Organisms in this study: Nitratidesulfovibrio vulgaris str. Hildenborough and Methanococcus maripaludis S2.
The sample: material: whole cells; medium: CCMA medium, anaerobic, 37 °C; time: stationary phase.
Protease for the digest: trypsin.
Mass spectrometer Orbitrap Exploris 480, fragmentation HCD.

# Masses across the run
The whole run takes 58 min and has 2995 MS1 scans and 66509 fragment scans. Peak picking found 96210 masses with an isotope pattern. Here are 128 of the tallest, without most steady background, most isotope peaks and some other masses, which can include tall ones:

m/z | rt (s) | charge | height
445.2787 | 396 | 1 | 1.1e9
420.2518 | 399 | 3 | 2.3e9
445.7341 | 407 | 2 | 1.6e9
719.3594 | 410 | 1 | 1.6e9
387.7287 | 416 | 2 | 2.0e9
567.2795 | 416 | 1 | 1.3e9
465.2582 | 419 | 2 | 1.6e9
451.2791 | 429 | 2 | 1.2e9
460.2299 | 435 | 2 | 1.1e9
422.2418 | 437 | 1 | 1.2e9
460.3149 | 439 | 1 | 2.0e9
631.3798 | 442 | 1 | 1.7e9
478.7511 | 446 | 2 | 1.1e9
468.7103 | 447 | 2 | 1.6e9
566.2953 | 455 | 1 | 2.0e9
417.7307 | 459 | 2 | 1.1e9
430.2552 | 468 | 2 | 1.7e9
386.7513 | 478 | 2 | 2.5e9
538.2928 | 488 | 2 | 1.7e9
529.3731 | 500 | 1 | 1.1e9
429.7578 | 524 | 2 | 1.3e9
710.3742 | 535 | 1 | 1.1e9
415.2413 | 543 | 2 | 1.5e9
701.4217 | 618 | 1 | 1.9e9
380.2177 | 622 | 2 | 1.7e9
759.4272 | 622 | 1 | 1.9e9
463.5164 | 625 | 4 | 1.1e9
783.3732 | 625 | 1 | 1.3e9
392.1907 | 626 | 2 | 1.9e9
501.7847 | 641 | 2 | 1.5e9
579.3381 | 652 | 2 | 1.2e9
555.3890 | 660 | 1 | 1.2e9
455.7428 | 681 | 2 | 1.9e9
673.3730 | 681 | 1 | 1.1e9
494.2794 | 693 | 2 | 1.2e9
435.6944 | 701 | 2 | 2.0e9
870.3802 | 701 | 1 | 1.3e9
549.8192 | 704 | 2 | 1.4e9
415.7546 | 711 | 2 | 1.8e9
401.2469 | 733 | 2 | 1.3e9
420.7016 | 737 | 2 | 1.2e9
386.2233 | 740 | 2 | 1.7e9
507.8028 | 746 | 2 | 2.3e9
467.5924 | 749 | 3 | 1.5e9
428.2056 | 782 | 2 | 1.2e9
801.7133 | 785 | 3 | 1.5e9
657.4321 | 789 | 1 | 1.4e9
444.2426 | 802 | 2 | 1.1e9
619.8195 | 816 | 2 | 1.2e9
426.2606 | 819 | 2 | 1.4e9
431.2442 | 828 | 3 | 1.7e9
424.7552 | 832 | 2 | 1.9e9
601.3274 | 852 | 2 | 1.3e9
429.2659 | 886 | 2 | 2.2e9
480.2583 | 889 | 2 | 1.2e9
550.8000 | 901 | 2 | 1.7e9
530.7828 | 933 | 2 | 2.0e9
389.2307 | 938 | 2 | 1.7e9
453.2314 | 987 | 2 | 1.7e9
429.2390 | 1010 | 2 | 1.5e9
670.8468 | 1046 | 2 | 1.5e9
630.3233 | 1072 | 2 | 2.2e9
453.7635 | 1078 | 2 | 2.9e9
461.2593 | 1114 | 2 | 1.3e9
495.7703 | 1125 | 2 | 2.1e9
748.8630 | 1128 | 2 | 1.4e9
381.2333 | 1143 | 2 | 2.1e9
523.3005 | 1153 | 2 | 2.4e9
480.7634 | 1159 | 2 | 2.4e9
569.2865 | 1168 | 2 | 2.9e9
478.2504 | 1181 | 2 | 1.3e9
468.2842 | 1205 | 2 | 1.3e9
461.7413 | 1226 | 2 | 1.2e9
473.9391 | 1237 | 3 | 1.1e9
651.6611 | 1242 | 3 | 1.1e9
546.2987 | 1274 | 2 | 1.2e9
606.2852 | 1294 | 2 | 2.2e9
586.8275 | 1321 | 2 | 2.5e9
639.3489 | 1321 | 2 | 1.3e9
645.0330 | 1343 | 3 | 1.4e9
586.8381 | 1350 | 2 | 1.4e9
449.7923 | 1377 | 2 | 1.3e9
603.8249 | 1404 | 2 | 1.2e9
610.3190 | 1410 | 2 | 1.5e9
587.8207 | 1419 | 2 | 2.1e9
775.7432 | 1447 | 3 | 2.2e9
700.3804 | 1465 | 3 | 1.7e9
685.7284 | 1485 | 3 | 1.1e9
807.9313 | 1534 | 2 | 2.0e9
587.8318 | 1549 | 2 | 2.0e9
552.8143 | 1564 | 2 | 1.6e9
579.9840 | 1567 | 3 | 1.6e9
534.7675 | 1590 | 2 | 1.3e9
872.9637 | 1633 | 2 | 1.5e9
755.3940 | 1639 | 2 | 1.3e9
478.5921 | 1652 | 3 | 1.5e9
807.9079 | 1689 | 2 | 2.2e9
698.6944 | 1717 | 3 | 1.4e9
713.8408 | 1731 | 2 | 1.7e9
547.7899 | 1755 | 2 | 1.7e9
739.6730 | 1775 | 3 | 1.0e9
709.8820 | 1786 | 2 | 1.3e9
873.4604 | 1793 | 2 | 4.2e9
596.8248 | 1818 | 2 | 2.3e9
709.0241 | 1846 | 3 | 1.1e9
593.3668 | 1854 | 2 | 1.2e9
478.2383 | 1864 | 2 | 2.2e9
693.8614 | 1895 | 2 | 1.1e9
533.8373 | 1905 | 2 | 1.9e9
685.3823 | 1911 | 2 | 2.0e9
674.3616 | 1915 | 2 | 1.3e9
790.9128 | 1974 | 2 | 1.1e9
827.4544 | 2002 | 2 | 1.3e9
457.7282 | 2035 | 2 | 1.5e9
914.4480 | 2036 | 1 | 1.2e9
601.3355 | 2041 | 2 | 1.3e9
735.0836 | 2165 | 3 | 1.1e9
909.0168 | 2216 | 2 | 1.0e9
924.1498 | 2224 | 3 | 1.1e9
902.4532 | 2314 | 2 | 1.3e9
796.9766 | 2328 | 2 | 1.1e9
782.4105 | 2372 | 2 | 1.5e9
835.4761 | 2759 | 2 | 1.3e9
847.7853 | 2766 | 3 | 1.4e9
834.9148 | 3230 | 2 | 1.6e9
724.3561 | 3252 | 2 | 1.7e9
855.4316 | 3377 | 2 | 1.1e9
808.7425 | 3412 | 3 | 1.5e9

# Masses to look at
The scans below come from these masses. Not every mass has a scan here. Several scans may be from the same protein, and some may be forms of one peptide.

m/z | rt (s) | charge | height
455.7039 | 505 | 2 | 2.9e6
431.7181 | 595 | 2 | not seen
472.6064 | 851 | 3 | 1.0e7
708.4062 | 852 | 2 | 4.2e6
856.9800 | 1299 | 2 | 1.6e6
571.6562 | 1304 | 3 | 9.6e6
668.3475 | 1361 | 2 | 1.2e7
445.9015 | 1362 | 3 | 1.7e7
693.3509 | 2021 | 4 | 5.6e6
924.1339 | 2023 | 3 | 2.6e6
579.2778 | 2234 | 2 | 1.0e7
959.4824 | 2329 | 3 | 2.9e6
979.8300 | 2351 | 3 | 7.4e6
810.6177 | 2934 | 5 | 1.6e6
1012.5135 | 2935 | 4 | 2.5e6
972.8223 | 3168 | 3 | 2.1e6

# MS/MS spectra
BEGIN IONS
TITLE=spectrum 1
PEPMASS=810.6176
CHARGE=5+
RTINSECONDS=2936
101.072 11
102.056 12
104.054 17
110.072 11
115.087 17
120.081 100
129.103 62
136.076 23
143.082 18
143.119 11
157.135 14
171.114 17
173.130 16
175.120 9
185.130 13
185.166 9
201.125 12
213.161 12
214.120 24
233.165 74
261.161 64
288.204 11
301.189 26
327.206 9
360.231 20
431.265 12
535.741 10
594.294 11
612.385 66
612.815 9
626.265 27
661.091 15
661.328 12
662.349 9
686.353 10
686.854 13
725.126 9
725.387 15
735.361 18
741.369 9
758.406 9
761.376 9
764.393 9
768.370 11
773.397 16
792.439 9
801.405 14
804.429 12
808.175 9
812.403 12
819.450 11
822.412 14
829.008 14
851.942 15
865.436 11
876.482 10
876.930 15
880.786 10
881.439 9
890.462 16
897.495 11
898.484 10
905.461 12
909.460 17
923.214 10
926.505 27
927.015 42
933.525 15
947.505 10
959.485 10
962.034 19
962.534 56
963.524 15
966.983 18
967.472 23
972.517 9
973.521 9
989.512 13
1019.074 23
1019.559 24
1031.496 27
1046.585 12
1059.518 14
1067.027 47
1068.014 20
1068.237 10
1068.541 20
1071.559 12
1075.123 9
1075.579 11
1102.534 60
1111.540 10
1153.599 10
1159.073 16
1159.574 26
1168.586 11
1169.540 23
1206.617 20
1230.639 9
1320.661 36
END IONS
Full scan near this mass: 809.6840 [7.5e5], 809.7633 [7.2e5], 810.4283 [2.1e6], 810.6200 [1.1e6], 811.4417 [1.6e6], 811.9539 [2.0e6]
Suggested sequence: FLVALGDMPARLPMAFLAAEDDSFYRHDGIDPVAIGR as its M+2 isotope
Certainty: very likely
Marked peaks:
120.081 → imm. F
233.165 → a2
612.385 → y6
261.161 → b2
1102.534 → y20++
1067.027 → y19++
1031.496 → y18++
926.505 → b9-H2O
1159.574 → y21++ 13C
136.076 → imm. Y
360.231 → b3
966.983 → y17++
735.361 → y20+++
104.054 → imm. M
909.460 → y16++
1159.073 → y21++
851.942 → y15++
102.056 → imm. E
431.265 → b4
1168.586 → y32+++
110.072 → imm. H
959.485 → y26+++
1153.599 → b11-H2O
175.120 → y1
792.439 → b15++

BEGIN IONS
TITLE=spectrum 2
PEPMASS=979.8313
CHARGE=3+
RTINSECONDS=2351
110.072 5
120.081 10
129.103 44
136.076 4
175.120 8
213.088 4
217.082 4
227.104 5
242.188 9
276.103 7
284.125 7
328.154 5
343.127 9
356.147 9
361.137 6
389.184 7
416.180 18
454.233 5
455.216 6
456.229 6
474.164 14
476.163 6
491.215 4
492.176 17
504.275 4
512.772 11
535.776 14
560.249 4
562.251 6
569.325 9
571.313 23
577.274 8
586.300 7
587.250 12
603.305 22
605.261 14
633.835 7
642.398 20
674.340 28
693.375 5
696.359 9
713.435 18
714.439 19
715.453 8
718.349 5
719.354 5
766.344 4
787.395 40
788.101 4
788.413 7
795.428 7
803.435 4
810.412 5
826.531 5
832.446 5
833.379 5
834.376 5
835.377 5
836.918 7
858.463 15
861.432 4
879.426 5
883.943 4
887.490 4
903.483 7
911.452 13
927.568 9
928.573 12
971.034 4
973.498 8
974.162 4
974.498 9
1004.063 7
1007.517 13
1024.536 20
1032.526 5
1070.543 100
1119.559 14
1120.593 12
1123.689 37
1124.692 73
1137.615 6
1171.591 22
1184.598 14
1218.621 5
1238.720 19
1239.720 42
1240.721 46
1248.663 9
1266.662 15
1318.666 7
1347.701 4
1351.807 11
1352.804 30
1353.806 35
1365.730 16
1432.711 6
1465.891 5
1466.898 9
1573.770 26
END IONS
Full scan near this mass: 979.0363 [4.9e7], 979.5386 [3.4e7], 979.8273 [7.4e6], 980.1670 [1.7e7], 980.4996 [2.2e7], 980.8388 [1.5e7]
Suggested sequence: LKPTEYAGFLQQENFTPDALAGGGWAR
Certainty: near certain
Marked peaks:
1070.543 → y11
674.340 → y7
603.305 → y6
1171.591 → y12
858.463 → y9
535.776 → y11++
1007.517 → b9
120.081 → imm. F
569.325 → b5
974.498 → p-NH3+++ 13C
1248.663 → b11
242.188 → b2
973.498 → y10
175.120 → y1
1318.666 → y13
284.125 → PDA internal
586.300 → y12++
562.251 → PTEYA internal
1432.711 → y14
810.412 → b14++
328.154 → PTE internal
803.435 → b7
974.162 → p-NH3+++
883.943 → b15++
136.076 → imm. Y
491.215 → PTEY internal
Probably co-isolated: SESGMIIDPVTIAPGLTVR (2+), giving b2 217.082, b4 361.137, b5 492.176, b6 605.261, y6 642.398, y7 713.435, b7 718.349, b8 833.379, y9 927.568, y11 1123.689, y12 1238.720, y13 1351.807

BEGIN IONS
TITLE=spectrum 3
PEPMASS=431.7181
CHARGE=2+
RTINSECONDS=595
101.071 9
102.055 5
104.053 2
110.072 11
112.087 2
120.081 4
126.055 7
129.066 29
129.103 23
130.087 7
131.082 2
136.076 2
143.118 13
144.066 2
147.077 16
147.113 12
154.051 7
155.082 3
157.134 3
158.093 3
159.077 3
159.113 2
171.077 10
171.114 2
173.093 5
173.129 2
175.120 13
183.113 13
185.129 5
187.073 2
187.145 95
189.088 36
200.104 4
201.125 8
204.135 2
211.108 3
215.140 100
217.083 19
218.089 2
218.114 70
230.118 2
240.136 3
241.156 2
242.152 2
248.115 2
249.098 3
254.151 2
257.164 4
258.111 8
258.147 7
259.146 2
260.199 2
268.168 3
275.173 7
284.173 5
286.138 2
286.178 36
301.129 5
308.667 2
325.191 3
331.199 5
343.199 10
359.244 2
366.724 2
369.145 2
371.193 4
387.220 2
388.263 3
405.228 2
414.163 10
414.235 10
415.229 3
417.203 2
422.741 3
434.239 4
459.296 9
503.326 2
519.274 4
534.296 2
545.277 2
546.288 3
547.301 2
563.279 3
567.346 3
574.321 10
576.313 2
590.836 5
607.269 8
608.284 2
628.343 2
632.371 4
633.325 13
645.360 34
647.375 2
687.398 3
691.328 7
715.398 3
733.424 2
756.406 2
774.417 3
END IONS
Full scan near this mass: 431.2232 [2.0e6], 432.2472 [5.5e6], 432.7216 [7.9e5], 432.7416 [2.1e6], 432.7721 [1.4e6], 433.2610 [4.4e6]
Suggested sequence: EGLESATR
Certainty: very likely
Marked peaks:
175.120 → y1
102.055 → a1
434.239 → y4
563.279 → y5
158.093 → y1-NH3
159.077 → a2
187.073 → b2
545.277 → y5-H2O
112.087 → imm. R-NH3
417.203 → y4-NH3

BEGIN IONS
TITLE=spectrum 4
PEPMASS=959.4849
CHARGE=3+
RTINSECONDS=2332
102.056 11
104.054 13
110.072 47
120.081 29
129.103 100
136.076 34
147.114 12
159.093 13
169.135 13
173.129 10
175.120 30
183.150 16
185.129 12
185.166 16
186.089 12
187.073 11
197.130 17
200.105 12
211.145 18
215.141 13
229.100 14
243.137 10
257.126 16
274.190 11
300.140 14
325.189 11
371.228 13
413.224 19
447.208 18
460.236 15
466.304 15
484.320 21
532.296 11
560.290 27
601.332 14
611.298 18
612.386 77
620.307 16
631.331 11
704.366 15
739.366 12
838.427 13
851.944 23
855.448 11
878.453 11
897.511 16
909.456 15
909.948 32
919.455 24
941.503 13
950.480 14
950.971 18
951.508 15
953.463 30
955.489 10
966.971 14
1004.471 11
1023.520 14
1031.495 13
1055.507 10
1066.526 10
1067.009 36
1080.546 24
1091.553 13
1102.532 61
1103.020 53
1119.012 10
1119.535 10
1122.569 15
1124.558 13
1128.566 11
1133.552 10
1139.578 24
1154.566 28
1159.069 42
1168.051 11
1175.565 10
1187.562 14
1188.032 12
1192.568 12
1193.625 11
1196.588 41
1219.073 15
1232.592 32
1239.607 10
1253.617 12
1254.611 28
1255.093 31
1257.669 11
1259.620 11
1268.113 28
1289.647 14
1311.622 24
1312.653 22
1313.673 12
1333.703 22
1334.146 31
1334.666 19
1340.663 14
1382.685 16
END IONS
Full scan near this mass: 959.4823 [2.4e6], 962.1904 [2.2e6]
Suggested sequence: LPMAFLAAEDDSFYRHDGIDPVAIGR
Certainty: very likely
Marked peaks:
612.386 → y6
1102.532 → y20++
110.072 → imm. H
1159.069 → y21++
1067.009 → y19++
136.076 → imm. Y
1232.592 → y22++
175.120 → y1
953.463 → p-H2O+++
120.081 → imm. F
1268.113 → y23++
560.290 → b5
851.944 → y15++
413.224 → b4
447.208 → PMAF internal
211.145 → b2
183.150 → a2
897.511 → y9
909.456 → y16++
300.140 → PMA internal
966.971 → y17++
1031.495 → y18++
104.054 → imm. M
631.331 → PMAFLA internal
532.296 → a5
102.056 → imm. E
1259.620 → y23-NH3++

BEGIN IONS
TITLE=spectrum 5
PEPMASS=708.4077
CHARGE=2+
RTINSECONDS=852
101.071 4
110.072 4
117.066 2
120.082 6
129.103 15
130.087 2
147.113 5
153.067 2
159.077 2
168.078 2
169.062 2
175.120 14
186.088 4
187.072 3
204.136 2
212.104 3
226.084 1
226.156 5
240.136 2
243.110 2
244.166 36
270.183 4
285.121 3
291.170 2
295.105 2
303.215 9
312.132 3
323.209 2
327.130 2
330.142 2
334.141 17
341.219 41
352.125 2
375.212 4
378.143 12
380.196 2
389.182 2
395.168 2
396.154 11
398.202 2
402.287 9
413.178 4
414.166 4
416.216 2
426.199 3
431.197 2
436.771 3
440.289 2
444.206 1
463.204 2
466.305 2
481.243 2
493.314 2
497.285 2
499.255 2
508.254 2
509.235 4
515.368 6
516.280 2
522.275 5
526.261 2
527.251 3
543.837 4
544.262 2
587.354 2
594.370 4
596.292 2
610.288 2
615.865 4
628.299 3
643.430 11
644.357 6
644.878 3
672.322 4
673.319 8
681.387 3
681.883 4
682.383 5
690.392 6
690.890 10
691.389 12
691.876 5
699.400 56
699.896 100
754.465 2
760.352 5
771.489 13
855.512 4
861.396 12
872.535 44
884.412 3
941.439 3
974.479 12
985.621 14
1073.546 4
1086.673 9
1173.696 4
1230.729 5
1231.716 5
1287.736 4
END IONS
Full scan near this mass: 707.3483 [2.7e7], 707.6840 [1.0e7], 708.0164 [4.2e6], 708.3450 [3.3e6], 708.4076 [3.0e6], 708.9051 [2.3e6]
Suggested sequence: QGGSTITQQIVKR
Certainty: near certain
Marked peaks:
699.896 → p-NH3++
699.400 → p-H2O++
872.535 → y7
341.219 → QIV internal
175.120 → y1
985.621 → y8
771.489 → y6
643.430 → y5
1086.673 → y9
303.215 → y2
402.287 → y3
515.368 → y4
1230.729 → y11
186.088 → b2
413.178 → b5-H2O
615.865 → y11++
101.071 → a1
855.512 → y7-NH3
414.166 → b5-NH3
1173.696 → y10
1287.736 → y12
543.837 → y9++
436.771 → y7++
628.299 → b7-NH3
884.412 → b9-NH3
527.251 → b6-NH3
312.132 → b4-H2O
493.314 → y8++
754.465 → y6-NH3
431.197 → b5
330.142 → b4
243.110 → b3
168.078 → b2-H2O
587.354 → y10++
169.062 → b2-NH3
526.261 → b6-H2O
226.084 → b3-NH3

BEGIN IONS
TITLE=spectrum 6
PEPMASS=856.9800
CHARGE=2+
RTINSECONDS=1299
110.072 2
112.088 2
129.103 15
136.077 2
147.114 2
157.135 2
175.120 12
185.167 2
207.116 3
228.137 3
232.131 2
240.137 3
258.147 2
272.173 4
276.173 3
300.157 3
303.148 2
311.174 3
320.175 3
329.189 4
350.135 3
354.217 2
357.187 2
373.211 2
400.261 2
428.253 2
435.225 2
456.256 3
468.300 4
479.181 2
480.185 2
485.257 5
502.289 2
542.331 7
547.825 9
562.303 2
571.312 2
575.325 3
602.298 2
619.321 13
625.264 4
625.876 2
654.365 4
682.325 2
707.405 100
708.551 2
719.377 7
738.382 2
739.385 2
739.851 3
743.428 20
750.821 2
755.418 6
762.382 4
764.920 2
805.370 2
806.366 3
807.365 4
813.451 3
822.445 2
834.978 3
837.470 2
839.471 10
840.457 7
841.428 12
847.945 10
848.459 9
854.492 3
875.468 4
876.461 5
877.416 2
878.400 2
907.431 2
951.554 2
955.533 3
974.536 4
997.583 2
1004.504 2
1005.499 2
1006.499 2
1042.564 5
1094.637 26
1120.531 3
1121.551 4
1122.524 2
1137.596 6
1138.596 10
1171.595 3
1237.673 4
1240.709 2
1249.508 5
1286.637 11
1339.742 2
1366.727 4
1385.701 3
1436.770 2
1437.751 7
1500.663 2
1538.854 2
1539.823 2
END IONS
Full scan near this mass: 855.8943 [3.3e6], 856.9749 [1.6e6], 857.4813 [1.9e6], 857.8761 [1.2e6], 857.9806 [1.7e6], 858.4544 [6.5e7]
Suggested sequence: IADYRPPQVTVVQAR
Certainty: near certain
Marked peaks:
707.405 → y12++
1094.637 → y10
619.321 → b5
175.120 → y1
547.825 → y10++
848.459 → p-NH3++
456.256 → y4-NH3
300.157 → b3
350.135 → ADY internal
562.303 → b10-H2O++
1339.742 → b12
571.312 → b10++
625.876 → y11++
157.135 → a2
357.187 → y3-NH3
764.920 → y13++
136.077 → imm. Y
997.583 → y9
602.298 → b5-NH3
112.088 → imm. R-NH3
1538.854 → b14
Probably co-isolated: GVTAVDESTVTGEPVPR (2+), giving b3 258.147, y2 272.173, b5 428.253, y10 1042.564, y11 1171.595, y12 1286.637, y13 1385.701

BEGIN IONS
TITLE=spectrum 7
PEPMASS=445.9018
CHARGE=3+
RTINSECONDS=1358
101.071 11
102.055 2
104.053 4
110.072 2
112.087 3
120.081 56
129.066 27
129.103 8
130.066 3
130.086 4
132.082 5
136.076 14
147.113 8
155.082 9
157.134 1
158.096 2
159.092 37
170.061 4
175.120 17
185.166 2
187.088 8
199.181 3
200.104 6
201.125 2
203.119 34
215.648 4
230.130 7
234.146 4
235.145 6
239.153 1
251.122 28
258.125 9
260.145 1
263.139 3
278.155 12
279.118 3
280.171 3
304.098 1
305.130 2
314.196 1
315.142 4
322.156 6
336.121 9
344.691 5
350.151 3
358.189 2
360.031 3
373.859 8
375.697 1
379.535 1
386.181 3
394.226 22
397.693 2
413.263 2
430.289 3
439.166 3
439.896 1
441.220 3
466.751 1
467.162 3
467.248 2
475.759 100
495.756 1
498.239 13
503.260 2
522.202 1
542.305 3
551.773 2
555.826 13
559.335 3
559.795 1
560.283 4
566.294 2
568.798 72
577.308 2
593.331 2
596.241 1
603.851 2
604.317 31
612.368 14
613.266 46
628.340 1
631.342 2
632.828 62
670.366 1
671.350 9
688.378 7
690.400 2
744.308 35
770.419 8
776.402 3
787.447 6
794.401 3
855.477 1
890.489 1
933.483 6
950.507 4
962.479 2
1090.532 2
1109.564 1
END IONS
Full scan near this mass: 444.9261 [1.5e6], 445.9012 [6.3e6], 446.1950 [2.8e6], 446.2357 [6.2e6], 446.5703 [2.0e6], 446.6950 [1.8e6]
Suggested sequence: AGAWYVEEVRR
Certainty: near certain
Marked peaks:
475.759 → y7++
568.798 → y8++
632.828 → y10++
159.092 → imm. W
604.317 → y9++
129.066 → b2
394.226 → y6++
175.120 → y1
136.076 → imm. Y
101.071 → a2
671.350 → y5-NH3
258.125 → AW internal
770.419 → y6-NH3
230.130 → AW-CO internal
688.378 → y5
933.483 → y7-NH3
322.156 → WY-CO internal
235.145 → YV-CO internal
200.104 → b3
787.447 → y6
344.691 → y5++
560.283 → y8-NH3++
950.507 → y7
215.648 → y3++
280.171 → y4++
350.151 → WY internal
542.305 → y4-NH3
112.087 → imm. R-NH3
430.289 → y3
559.335 → y4
386.181 → b4
263.139 → YV internal
358.189 → a4
467.248 → y7-NH3++
413.263 → y3-NH3
102.055 → imm. E
379.535 → y8+++
559.795 → y8-H2O++
439.896 → p-H2O+++
466.751 → y7-H2O++
670.366 → y5-H2O
314.196 → y2-NH3
Probably co-isolated: FMDGYMK (2+), giving y1 147.113, y2 278.155, b2 279.118, y3 441.220, y4 498.239, y5 613.266, y6 744.308

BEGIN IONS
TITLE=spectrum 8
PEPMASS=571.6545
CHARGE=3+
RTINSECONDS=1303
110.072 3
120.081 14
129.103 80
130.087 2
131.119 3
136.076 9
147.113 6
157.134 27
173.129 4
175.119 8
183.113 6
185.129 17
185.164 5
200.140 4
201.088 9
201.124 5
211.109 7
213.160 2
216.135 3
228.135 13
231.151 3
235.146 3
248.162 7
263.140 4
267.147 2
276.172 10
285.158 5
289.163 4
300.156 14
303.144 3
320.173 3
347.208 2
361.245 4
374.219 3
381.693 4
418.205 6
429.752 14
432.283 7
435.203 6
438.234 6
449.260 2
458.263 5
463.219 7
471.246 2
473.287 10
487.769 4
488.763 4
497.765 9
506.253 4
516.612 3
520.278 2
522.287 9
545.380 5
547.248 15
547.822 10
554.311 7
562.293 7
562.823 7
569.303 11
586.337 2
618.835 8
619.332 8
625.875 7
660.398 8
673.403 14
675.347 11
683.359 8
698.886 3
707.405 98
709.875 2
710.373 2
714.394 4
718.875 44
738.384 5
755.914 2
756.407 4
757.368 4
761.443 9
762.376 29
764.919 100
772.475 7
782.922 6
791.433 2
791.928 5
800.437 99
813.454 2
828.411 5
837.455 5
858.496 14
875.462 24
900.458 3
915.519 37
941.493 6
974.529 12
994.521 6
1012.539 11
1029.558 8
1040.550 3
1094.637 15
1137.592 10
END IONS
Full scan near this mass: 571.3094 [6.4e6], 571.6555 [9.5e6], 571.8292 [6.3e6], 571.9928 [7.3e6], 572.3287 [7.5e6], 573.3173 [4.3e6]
Same neutral mass as scan 6, at another charge and at about the same time. The peaks in common include scan 6's b3, b5, y1, y10, y10++, y11++, y12++ and y13++.
Suggested sequence: IADYRPPQVTVVQAR
Certainty: near certain
Marked peaks:
764.919 → y13++
800.437 → y14++
707.405 → y12++
157.134 → a2
185.129 → b2
1094.637 → y10
673.403 → y6
300.156 → b3
228.135 → QV internal
473.287 → y4
547.822 → y10++
136.076 → imm. Y
175.119 → y1
619.332 → b5
463.219 → b4
772.475 → y7
625.875 → y11++
562.293 → b10-H2O++
435.203 → DYR internal
183.113 → VT-H2O internal
941.493 → b8
791.928 → y14-NH3++
201.124 → VT internal
173.129 → VT-CO internal
756.407 → y13-NH3++
200.140 → QV-CO internal
698.886 → y12-NH3++
320.173 → YR internal
1040.550 → b9
374.219 → y3
791.433 → y14-H2O++
755.914 → y13-H2O++
471.246 → b8++
Probably co-isolated: FKAEVYVLSKEEGGR (3+), giving b2 276.172, y3 289.163, b3 347.208, y4 418.205, y5 547.248, y6 675.347, b6 738.384, y7 762.376, b7 837.455, y8 875.462, y9 974.529, y10 1137.592

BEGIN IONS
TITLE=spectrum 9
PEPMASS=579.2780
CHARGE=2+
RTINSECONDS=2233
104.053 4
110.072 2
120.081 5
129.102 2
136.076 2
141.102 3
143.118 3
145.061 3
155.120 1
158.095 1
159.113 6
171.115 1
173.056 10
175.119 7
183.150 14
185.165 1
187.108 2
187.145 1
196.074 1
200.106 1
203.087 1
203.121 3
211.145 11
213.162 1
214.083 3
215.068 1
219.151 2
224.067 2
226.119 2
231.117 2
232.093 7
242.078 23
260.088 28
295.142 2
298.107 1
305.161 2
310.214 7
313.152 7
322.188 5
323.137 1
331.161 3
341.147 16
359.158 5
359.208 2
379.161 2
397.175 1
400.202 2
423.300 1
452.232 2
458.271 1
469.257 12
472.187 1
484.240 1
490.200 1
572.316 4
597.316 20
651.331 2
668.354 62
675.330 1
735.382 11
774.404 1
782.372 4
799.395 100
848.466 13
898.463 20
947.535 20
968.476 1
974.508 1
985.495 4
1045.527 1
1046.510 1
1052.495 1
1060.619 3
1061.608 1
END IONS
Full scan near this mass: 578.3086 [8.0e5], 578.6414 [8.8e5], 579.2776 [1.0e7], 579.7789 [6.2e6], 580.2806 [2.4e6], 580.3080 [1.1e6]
Suggested sequence: DGSVMAQFFR
Certainty: near certain
Marked peaks:
799.395 → y6
668.354 → y5
260.088 → b3
242.078 → b3-H2O
597.316 → y4
898.463 → y7
341.147 → b4-H2O
469.257 → y3
173.056 → b2
175.119 → y1
232.093 → a3
159.113 → SV-CO internal
120.081 → imm. F
322.188 → y2
359.158 → b4
985.495 → y8
104.053 → imm. M
782.372 → y6-NH3
331.161 → a4
145.061 → a2
203.121 → VM-CO internal
187.108 → SV internal
452.232 → y3-NH3
231.117 → VM internal
651.331 → y5-NH3
305.161 → y2-NH3
400.202 → y6++
472.187 → b5-H2O
200.106 → AQ internal
490.200 → b5
968.476 → y8-NH3
158.095 → y1-NH3
203.087 → MA internal

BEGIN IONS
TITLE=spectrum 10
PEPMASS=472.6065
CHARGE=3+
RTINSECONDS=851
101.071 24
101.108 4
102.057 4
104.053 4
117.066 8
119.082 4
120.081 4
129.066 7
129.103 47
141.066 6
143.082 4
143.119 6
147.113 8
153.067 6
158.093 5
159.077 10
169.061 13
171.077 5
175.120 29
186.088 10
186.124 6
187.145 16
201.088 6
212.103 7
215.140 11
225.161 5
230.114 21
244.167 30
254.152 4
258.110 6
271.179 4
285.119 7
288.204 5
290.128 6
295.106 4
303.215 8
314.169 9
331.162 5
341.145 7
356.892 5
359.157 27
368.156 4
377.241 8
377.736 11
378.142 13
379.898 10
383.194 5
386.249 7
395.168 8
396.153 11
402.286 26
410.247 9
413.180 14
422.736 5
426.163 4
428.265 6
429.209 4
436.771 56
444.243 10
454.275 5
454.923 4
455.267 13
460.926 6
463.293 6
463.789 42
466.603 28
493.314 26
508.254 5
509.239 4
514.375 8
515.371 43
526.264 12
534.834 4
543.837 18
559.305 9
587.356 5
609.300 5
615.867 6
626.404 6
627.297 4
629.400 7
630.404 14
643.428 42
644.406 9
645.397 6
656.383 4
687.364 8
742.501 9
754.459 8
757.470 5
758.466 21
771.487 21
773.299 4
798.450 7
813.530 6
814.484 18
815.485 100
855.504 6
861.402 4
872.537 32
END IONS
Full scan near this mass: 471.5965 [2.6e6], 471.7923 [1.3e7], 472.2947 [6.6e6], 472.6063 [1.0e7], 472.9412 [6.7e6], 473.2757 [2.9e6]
The same neutral mass as scan 5, at another charge and at about the same time. Shared peaks include scan 5's y5, y6, y7, y7++, y8++, y9++, y10++ and y11++.
Suggested sequence: QGGSTITQQIVKR
Certainty: near certain
Marked peaks:
436.771 → y7++
515.371 → y4
643.428 → y5
872.537 → y7
175.120 → y1
466.603 → p-H2O+++
493.314 → y8++
402.286 → y3
101.071 → a1
771.487 → y6
543.837 → y9++
413.180 → b5-H2O
169.061 → b2-NH3
526.264 → b6-H2O
377.736 → y6-NH3++
186.088 → b2
754.459 → y6-NH3
303.215 → y2
386.249 → y6++
615.867 → y11++
626.404 → y5-NH3
855.504 → y7-NH3
158.093 → a2
587.356 → y10++
101.108 → imm. K
534.834 → y9-H2O++
Probably co-isolated: KGQDLILR (2+), giving b2 186.124, y2 288.204, b4 429.209, y4 514.375, y5 629.400, y7 814.484

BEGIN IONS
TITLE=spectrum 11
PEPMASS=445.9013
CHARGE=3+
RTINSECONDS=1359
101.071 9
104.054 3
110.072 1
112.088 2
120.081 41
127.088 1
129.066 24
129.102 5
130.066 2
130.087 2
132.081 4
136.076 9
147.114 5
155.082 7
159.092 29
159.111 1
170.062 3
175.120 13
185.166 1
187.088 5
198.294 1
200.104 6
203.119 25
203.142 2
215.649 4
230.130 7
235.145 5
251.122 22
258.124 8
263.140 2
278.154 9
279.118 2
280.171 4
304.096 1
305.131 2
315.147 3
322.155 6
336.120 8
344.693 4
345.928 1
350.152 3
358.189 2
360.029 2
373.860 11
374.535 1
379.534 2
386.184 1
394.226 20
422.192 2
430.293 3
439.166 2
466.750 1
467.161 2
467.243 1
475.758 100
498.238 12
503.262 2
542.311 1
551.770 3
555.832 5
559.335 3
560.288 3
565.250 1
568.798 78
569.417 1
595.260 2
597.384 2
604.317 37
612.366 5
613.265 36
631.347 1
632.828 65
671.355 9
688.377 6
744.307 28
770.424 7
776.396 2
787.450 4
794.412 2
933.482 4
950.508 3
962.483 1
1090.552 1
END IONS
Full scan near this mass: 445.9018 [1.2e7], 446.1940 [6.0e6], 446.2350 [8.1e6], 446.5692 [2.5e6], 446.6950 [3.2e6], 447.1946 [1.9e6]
The same precursor as scan 7 and at about the same time. Shared peaks include that scan's y6, y6++, y7, y7++, y8++, y8+++, y9++ and y10++.
Suggested sequence: AGAWYVEEVRR
Certainty: near certain
Marked peaks:
475.758 → y7++
568.798 → y8++
632.828 → y10++
604.317 → y9++
159.092 → imm. W
129.066 → b2
394.226 → y6++
175.120 → y1
136.076 → imm. Y
671.355 → y5-NH3
101.071 → a2
258.124 → AW internal
770.424 → y6-NH3
230.130 → AW-CO internal
200.104 → b3
688.377 → y5
322.155 → WY-CO internal
235.145 → YV-CO internal
787.450 → y6
933.482 → y7-NH3
215.649 → y3++
344.693 → y5++
280.171 → y4++
560.288 → y8-NH3++
950.508 → y7
350.152 → WY internal
430.293 → y3
315.147 → GAW internal
559.335 → y4
263.140 → YV internal
112.088 → imm. R-NH3
358.189 → a4
379.534 → y8+++
466.750 → y7-H2O++
386.184 → b4
542.311 → y4-NH3
467.243 → y7-NH3++

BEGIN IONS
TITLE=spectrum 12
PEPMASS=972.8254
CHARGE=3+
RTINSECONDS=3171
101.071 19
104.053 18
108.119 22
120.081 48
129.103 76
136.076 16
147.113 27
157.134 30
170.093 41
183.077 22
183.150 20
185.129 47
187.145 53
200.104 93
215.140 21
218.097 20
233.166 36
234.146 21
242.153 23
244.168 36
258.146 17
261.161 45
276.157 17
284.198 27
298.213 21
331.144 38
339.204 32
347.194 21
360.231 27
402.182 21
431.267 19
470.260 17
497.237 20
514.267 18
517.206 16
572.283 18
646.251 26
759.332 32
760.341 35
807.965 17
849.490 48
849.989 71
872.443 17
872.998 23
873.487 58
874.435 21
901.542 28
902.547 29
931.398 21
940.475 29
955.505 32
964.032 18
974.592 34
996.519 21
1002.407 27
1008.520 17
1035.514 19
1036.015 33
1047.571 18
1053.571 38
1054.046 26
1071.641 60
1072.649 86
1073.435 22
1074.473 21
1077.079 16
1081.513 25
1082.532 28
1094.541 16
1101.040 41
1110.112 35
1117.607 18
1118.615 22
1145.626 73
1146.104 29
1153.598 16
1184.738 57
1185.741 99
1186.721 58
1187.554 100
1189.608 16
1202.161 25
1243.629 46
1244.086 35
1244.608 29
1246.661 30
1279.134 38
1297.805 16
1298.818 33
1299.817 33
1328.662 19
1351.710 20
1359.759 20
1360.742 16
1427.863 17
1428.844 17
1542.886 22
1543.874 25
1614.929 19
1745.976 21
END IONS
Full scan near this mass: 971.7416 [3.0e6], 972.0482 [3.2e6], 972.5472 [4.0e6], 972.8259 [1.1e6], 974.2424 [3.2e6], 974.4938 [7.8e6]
Suggested sequence: FLVALGDMPARLPMAFLAAEDDSFYR
Certainty: very likely
Marked peaks:
120.081 → imm. F
261.161 → b2
1101.040 → y19++
1279.134 → y23++
233.166 → a2
1036.015 → y18++ 13C
759.332 → y13-H2O++
360.231 → b3
1002.407 → y8
1073.435 → y9
1328.662 → y24++
431.267 → b4
1035.514 → y18++
572.283 → y4
104.053 → imm. M
136.076 → imm. Y
1153.598 → b11-H2O
Probably co-isolated: AQMADEIIVAAEKLLAEK (2+), giving y1 147.113, b2 200.104, y2 276.157, b3 331.144, y3 347.194, b4 402.182, b5 517.206, b6 646.251, y8 901.542, y10 1071.641, y11 1184.738

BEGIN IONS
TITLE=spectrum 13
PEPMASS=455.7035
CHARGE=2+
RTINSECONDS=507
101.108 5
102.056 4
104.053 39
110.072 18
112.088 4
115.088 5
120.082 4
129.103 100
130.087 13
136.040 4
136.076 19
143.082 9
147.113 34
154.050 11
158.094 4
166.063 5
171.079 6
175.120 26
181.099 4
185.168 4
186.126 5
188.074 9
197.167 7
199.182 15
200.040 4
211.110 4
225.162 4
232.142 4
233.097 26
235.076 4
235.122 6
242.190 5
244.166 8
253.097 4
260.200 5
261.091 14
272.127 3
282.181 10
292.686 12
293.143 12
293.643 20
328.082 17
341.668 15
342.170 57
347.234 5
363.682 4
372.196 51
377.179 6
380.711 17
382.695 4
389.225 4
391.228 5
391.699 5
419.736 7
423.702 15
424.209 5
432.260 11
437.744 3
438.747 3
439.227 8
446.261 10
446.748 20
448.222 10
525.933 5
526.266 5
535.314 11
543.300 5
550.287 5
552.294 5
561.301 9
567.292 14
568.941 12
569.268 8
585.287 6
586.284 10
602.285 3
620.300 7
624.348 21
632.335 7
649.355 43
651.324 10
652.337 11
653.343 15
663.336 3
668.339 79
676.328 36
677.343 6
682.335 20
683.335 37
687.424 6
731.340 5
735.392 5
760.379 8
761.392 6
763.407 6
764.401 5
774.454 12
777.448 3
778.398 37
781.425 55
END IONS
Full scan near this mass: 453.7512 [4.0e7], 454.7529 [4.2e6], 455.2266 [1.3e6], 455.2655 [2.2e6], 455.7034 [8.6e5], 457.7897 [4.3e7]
Suggested sequence: SM(ox)DESIGR
Certainty: likely
Marked peaks:
104.053 → imm. M
676.328 → y6
175.120 → y1
423.702 → p-CH4SO++
432.260 → y4
561.301 → y5
171.079 → b2-CH4SO
543.300 → y5-H2O
112.088 → imm. R-NH3
158.094 → y1-NH3
235.076 → b2
102.056 → imm. E
232.142 → y2
Probably co-isolated: MENSTSIK (2+), giving y1 147.113, y2 260.200, b2 261.091, y3 347.234, y5 535.314, y6 649.355, y7 778.398

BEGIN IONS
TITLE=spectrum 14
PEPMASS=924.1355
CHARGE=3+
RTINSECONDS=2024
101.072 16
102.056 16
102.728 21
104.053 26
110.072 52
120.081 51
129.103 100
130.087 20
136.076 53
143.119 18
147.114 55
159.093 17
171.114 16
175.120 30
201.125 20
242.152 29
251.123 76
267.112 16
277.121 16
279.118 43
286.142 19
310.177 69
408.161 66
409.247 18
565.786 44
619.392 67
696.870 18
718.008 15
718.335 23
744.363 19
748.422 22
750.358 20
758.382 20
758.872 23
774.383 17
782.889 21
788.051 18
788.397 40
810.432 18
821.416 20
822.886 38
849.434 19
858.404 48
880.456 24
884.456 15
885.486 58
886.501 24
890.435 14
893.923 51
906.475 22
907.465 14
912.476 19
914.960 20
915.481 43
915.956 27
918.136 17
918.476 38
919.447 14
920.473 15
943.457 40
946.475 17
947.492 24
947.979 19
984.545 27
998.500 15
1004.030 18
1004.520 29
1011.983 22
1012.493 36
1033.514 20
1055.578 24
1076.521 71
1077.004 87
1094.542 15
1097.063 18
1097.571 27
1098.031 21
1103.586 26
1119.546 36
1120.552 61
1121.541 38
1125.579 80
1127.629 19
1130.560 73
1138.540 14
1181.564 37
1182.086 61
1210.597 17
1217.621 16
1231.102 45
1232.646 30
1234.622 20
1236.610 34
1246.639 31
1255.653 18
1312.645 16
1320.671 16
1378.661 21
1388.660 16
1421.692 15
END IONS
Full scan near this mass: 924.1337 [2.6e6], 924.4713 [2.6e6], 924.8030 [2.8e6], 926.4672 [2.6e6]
Suggested sequence: MFELGWISREEHEAAVHEPLVYK
Certainty: near certain
Marked peaks:
129.103 → y1-H2O
1125.579 → y19++
251.123 → a2
1076.521 → b18++
310.177 → y2
619.392 → y5
408.161 → b3
1120.552 → b9
885.486 → y7
147.114 → y1
136.076 → imm. Y
110.072 → imm. H
893.923 → b15++
120.081 → imm. F
858.404 → b14++
1231.102 → b21++
279.118 → b2
943.457 → b16++
822.886 → b13++
918.476 → p-H2O+++ 13C
1181.564 → b20++
1012.493 → b17++ 13C
1246.639 → y21++
242.152 → AAV internal
1097.571 → y18++ 13C
984.545 → y8
104.053 → imm. M
880.456 → y22+++
947.492 → y16++
1055.578 → y9
1011.983 → b17++
748.422 → y6
1378.661 → b11
201.125 → IS internal
130.087 → y1-NH3
696.870 → y12++
143.119 → LG-CO internal
409.247 → y3
1255.653 → y11
1004.030 → y17++
1097.063 → y18++
918.136 → p-H2O+++
159.093 → imm. W
102.056 → imm. E
1312.645 → b22++
277.121 → FE internal
171.114 → LG internal
267.112 → EH internal

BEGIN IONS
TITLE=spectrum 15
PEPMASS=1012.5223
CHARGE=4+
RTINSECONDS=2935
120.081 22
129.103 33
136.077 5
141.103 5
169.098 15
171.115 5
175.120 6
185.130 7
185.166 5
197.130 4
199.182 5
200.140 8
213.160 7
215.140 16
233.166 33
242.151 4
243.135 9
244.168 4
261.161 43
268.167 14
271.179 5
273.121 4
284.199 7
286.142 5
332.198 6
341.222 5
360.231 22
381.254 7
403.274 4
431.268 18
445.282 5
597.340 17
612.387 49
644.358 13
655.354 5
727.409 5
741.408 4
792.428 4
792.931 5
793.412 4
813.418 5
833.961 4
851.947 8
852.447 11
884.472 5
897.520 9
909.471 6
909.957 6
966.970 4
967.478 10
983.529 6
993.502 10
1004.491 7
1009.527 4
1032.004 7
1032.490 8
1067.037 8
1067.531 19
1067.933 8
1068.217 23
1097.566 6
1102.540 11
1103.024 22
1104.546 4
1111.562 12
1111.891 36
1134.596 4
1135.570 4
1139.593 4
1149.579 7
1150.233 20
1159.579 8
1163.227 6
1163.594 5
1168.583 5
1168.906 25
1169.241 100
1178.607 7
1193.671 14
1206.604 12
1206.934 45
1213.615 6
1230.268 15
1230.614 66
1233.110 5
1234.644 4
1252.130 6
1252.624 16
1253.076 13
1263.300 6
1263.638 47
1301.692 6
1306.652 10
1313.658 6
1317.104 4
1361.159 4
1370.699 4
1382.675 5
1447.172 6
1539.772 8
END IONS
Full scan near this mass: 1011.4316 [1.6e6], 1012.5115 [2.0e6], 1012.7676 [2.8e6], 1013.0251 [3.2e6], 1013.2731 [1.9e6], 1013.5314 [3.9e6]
Against scan 12, the neutral mass is about 1130.61 Da heavier. The peaks in common include scan 12's b2, b3 and b4.
Suggested sequence: FLVALGDMPARLPMAFLAAEDDSFYRHDGIDPVAIGR
Certainty: very likely
Marked peaks:
612.387 → y6
261.161 → b2
233.166 → a2
120.081 → imm. F
360.231 → b3
1067.531 → y29+++
431.268 → b4
268.167 → PVA internal
644.358 → y12-H2O++
852.447 → y15++ 13C
1102.540 → y20++
897.520 → y9
851.947 → y15++
381.254 → PVAI internal
284.199 → LVA internal
1149.579 → y31+++
175.120 → y1
332.198 → AFL internal
909.471 → y16++
286.142 → LGD internal
136.077 → imm. Y
792.931 → b15++ 13C
341.222 → VALG internal
1168.583 → y32+++
727.409 → y7
792.428 → b15++
242.151 → ALG internal
403.274 → a4
966.970 → y17++

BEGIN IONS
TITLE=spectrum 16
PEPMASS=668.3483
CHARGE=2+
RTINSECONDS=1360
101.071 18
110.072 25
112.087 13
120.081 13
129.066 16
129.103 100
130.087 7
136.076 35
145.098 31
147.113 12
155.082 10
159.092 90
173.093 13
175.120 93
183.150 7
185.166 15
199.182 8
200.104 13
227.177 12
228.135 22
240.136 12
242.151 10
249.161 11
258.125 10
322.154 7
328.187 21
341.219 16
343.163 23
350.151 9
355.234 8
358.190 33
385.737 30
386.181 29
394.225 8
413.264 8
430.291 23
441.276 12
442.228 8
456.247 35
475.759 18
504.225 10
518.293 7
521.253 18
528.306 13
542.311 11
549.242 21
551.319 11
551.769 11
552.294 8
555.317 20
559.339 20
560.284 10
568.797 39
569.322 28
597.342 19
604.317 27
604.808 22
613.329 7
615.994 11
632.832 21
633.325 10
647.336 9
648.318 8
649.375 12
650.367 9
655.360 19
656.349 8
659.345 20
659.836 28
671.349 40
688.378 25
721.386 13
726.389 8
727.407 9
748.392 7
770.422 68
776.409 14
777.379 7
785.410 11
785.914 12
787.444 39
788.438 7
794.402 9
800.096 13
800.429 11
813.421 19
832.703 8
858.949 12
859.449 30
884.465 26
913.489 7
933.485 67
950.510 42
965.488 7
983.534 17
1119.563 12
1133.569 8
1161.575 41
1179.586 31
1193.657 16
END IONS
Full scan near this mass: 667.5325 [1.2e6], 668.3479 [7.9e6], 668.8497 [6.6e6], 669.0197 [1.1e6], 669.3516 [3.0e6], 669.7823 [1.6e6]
The same neutral mass as scan 11, at another charge and at about the same time. Shared peaks include that scan's y5, y6, y6++, y7, y7++, y8++, y9++ and y10++.
Suggested sequence: AGAWYVEEVRR
Certainty: near certain
Marked peaks:
175.120 → y1
159.092 → imm. W
770.422 → y6-NH3
933.485 → y7-NH3
950.510 → y7
1161.575 → b10
671.349 → y5-NH3
787.444 → y6
568.797 → y8++
136.076 → imm. Y
358.190 → a4
386.181 → b4
659.836 → p-NH3++
604.317 → y9++
688.378 → y5
430.291 → y3
632.832 → y10++
559.339 → y4
659.345 → p-H2O++
475.759 → y7++
101.071 → a2
129.066 → b2
200.104 → b3
112.087 → imm. R-NH3
1119.563 → y8-NH3
542.311 → y4-NH3
258.125 → AW internal
560.284 → y8-NH3++
350.151 → WY internal
394.225 → y6++
648.318 → b6
413.264 → y3-NH3
322.154 → WY-CO internal
Probably co-isolated: EM(ox)EKYIPIVASAHETIR (3+), giving y4 518.293, y5 655.360, y6 726.389, y7 813.421, y8 884.465, y9 983.534

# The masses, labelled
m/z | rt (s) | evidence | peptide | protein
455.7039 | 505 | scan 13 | SM(ox)DESIGR (uncertain) | Penicillin-binding protein 1A (Q72EE5), if the peptide is right
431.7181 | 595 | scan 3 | EGLESATR | Penicillin-binding protein 1A (Q72EE5)
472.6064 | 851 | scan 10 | QGGSTITQQIVKR | Penicillin-binding protein 1A (Q72EE5)
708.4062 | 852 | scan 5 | QGGSTITQQIVKR | Penicillin-binding protein 1A (Q72EE5)
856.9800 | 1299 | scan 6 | IADYRPPQVTVVQAR | Penicillin-binding protein 1A (Q72EE5)
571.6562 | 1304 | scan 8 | IADYRPPQVTVVQAR | Penicillin-binding protein 1A (Q72EE5)
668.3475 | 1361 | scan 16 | AGAWYVEEVRR | Penicillin-binding protein 1A (Q72EE5)
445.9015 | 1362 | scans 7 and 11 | AGAWYVEEVRR | Penicillin-binding protein 1A (Q72EE5)
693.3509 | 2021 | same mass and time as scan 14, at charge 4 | MFELGWISREEHEAAVHEPLVYK | Penicillin-binding protein 1A (Q72EE5)
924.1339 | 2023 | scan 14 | MFELGWISREEHEAAVHEPLVYK | Penicillin-binding protein 1A (Q72EE5)
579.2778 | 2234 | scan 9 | DGSVMAQFFR | Penicillin-binding protein 1A (Q72EE5)
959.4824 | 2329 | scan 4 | LPMAFLAAEDDSFYRHDGIDPVAIGR | Penicillin-binding protein 1A (Q72EE5)
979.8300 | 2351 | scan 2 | LKPTEYAGFLQQENFTPDALAGGGWAR | Penicillin-binding protein 1A (Q72EE5)
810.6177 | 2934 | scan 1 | FLVALGDMPARLPMAFLAAEDDSFYRHDGIDPVAIGR as its M+2 isotope | Penicillin-binding protein 1A (Q72EE5)
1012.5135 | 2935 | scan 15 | FLVALGDMPARLPMAFLAAEDDSFYRHDGIDPVAIGR | Penicillin-binding protein 1A (Q72EE5)
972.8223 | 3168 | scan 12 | FLVALGDMPARLPMAFLAAEDDSFYR | Penicillin-binding protein 1A (Q72EE5)

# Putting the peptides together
- Scans 1, 2, 3, 4, 5, 6, 7, 8, 9, 10, 11, 12, 14, 15 and 16: 10 peptides of Penicillin-binding protein 1A (DVU_0633, Q72EE5, Nitratidesulfovibrio vulgaris). These scans cover residues 40-64, 68-104, 117-129, 230-252, 261-271, 322-329 and 340-366 of its 807 residues. Scan 13 may belong here too.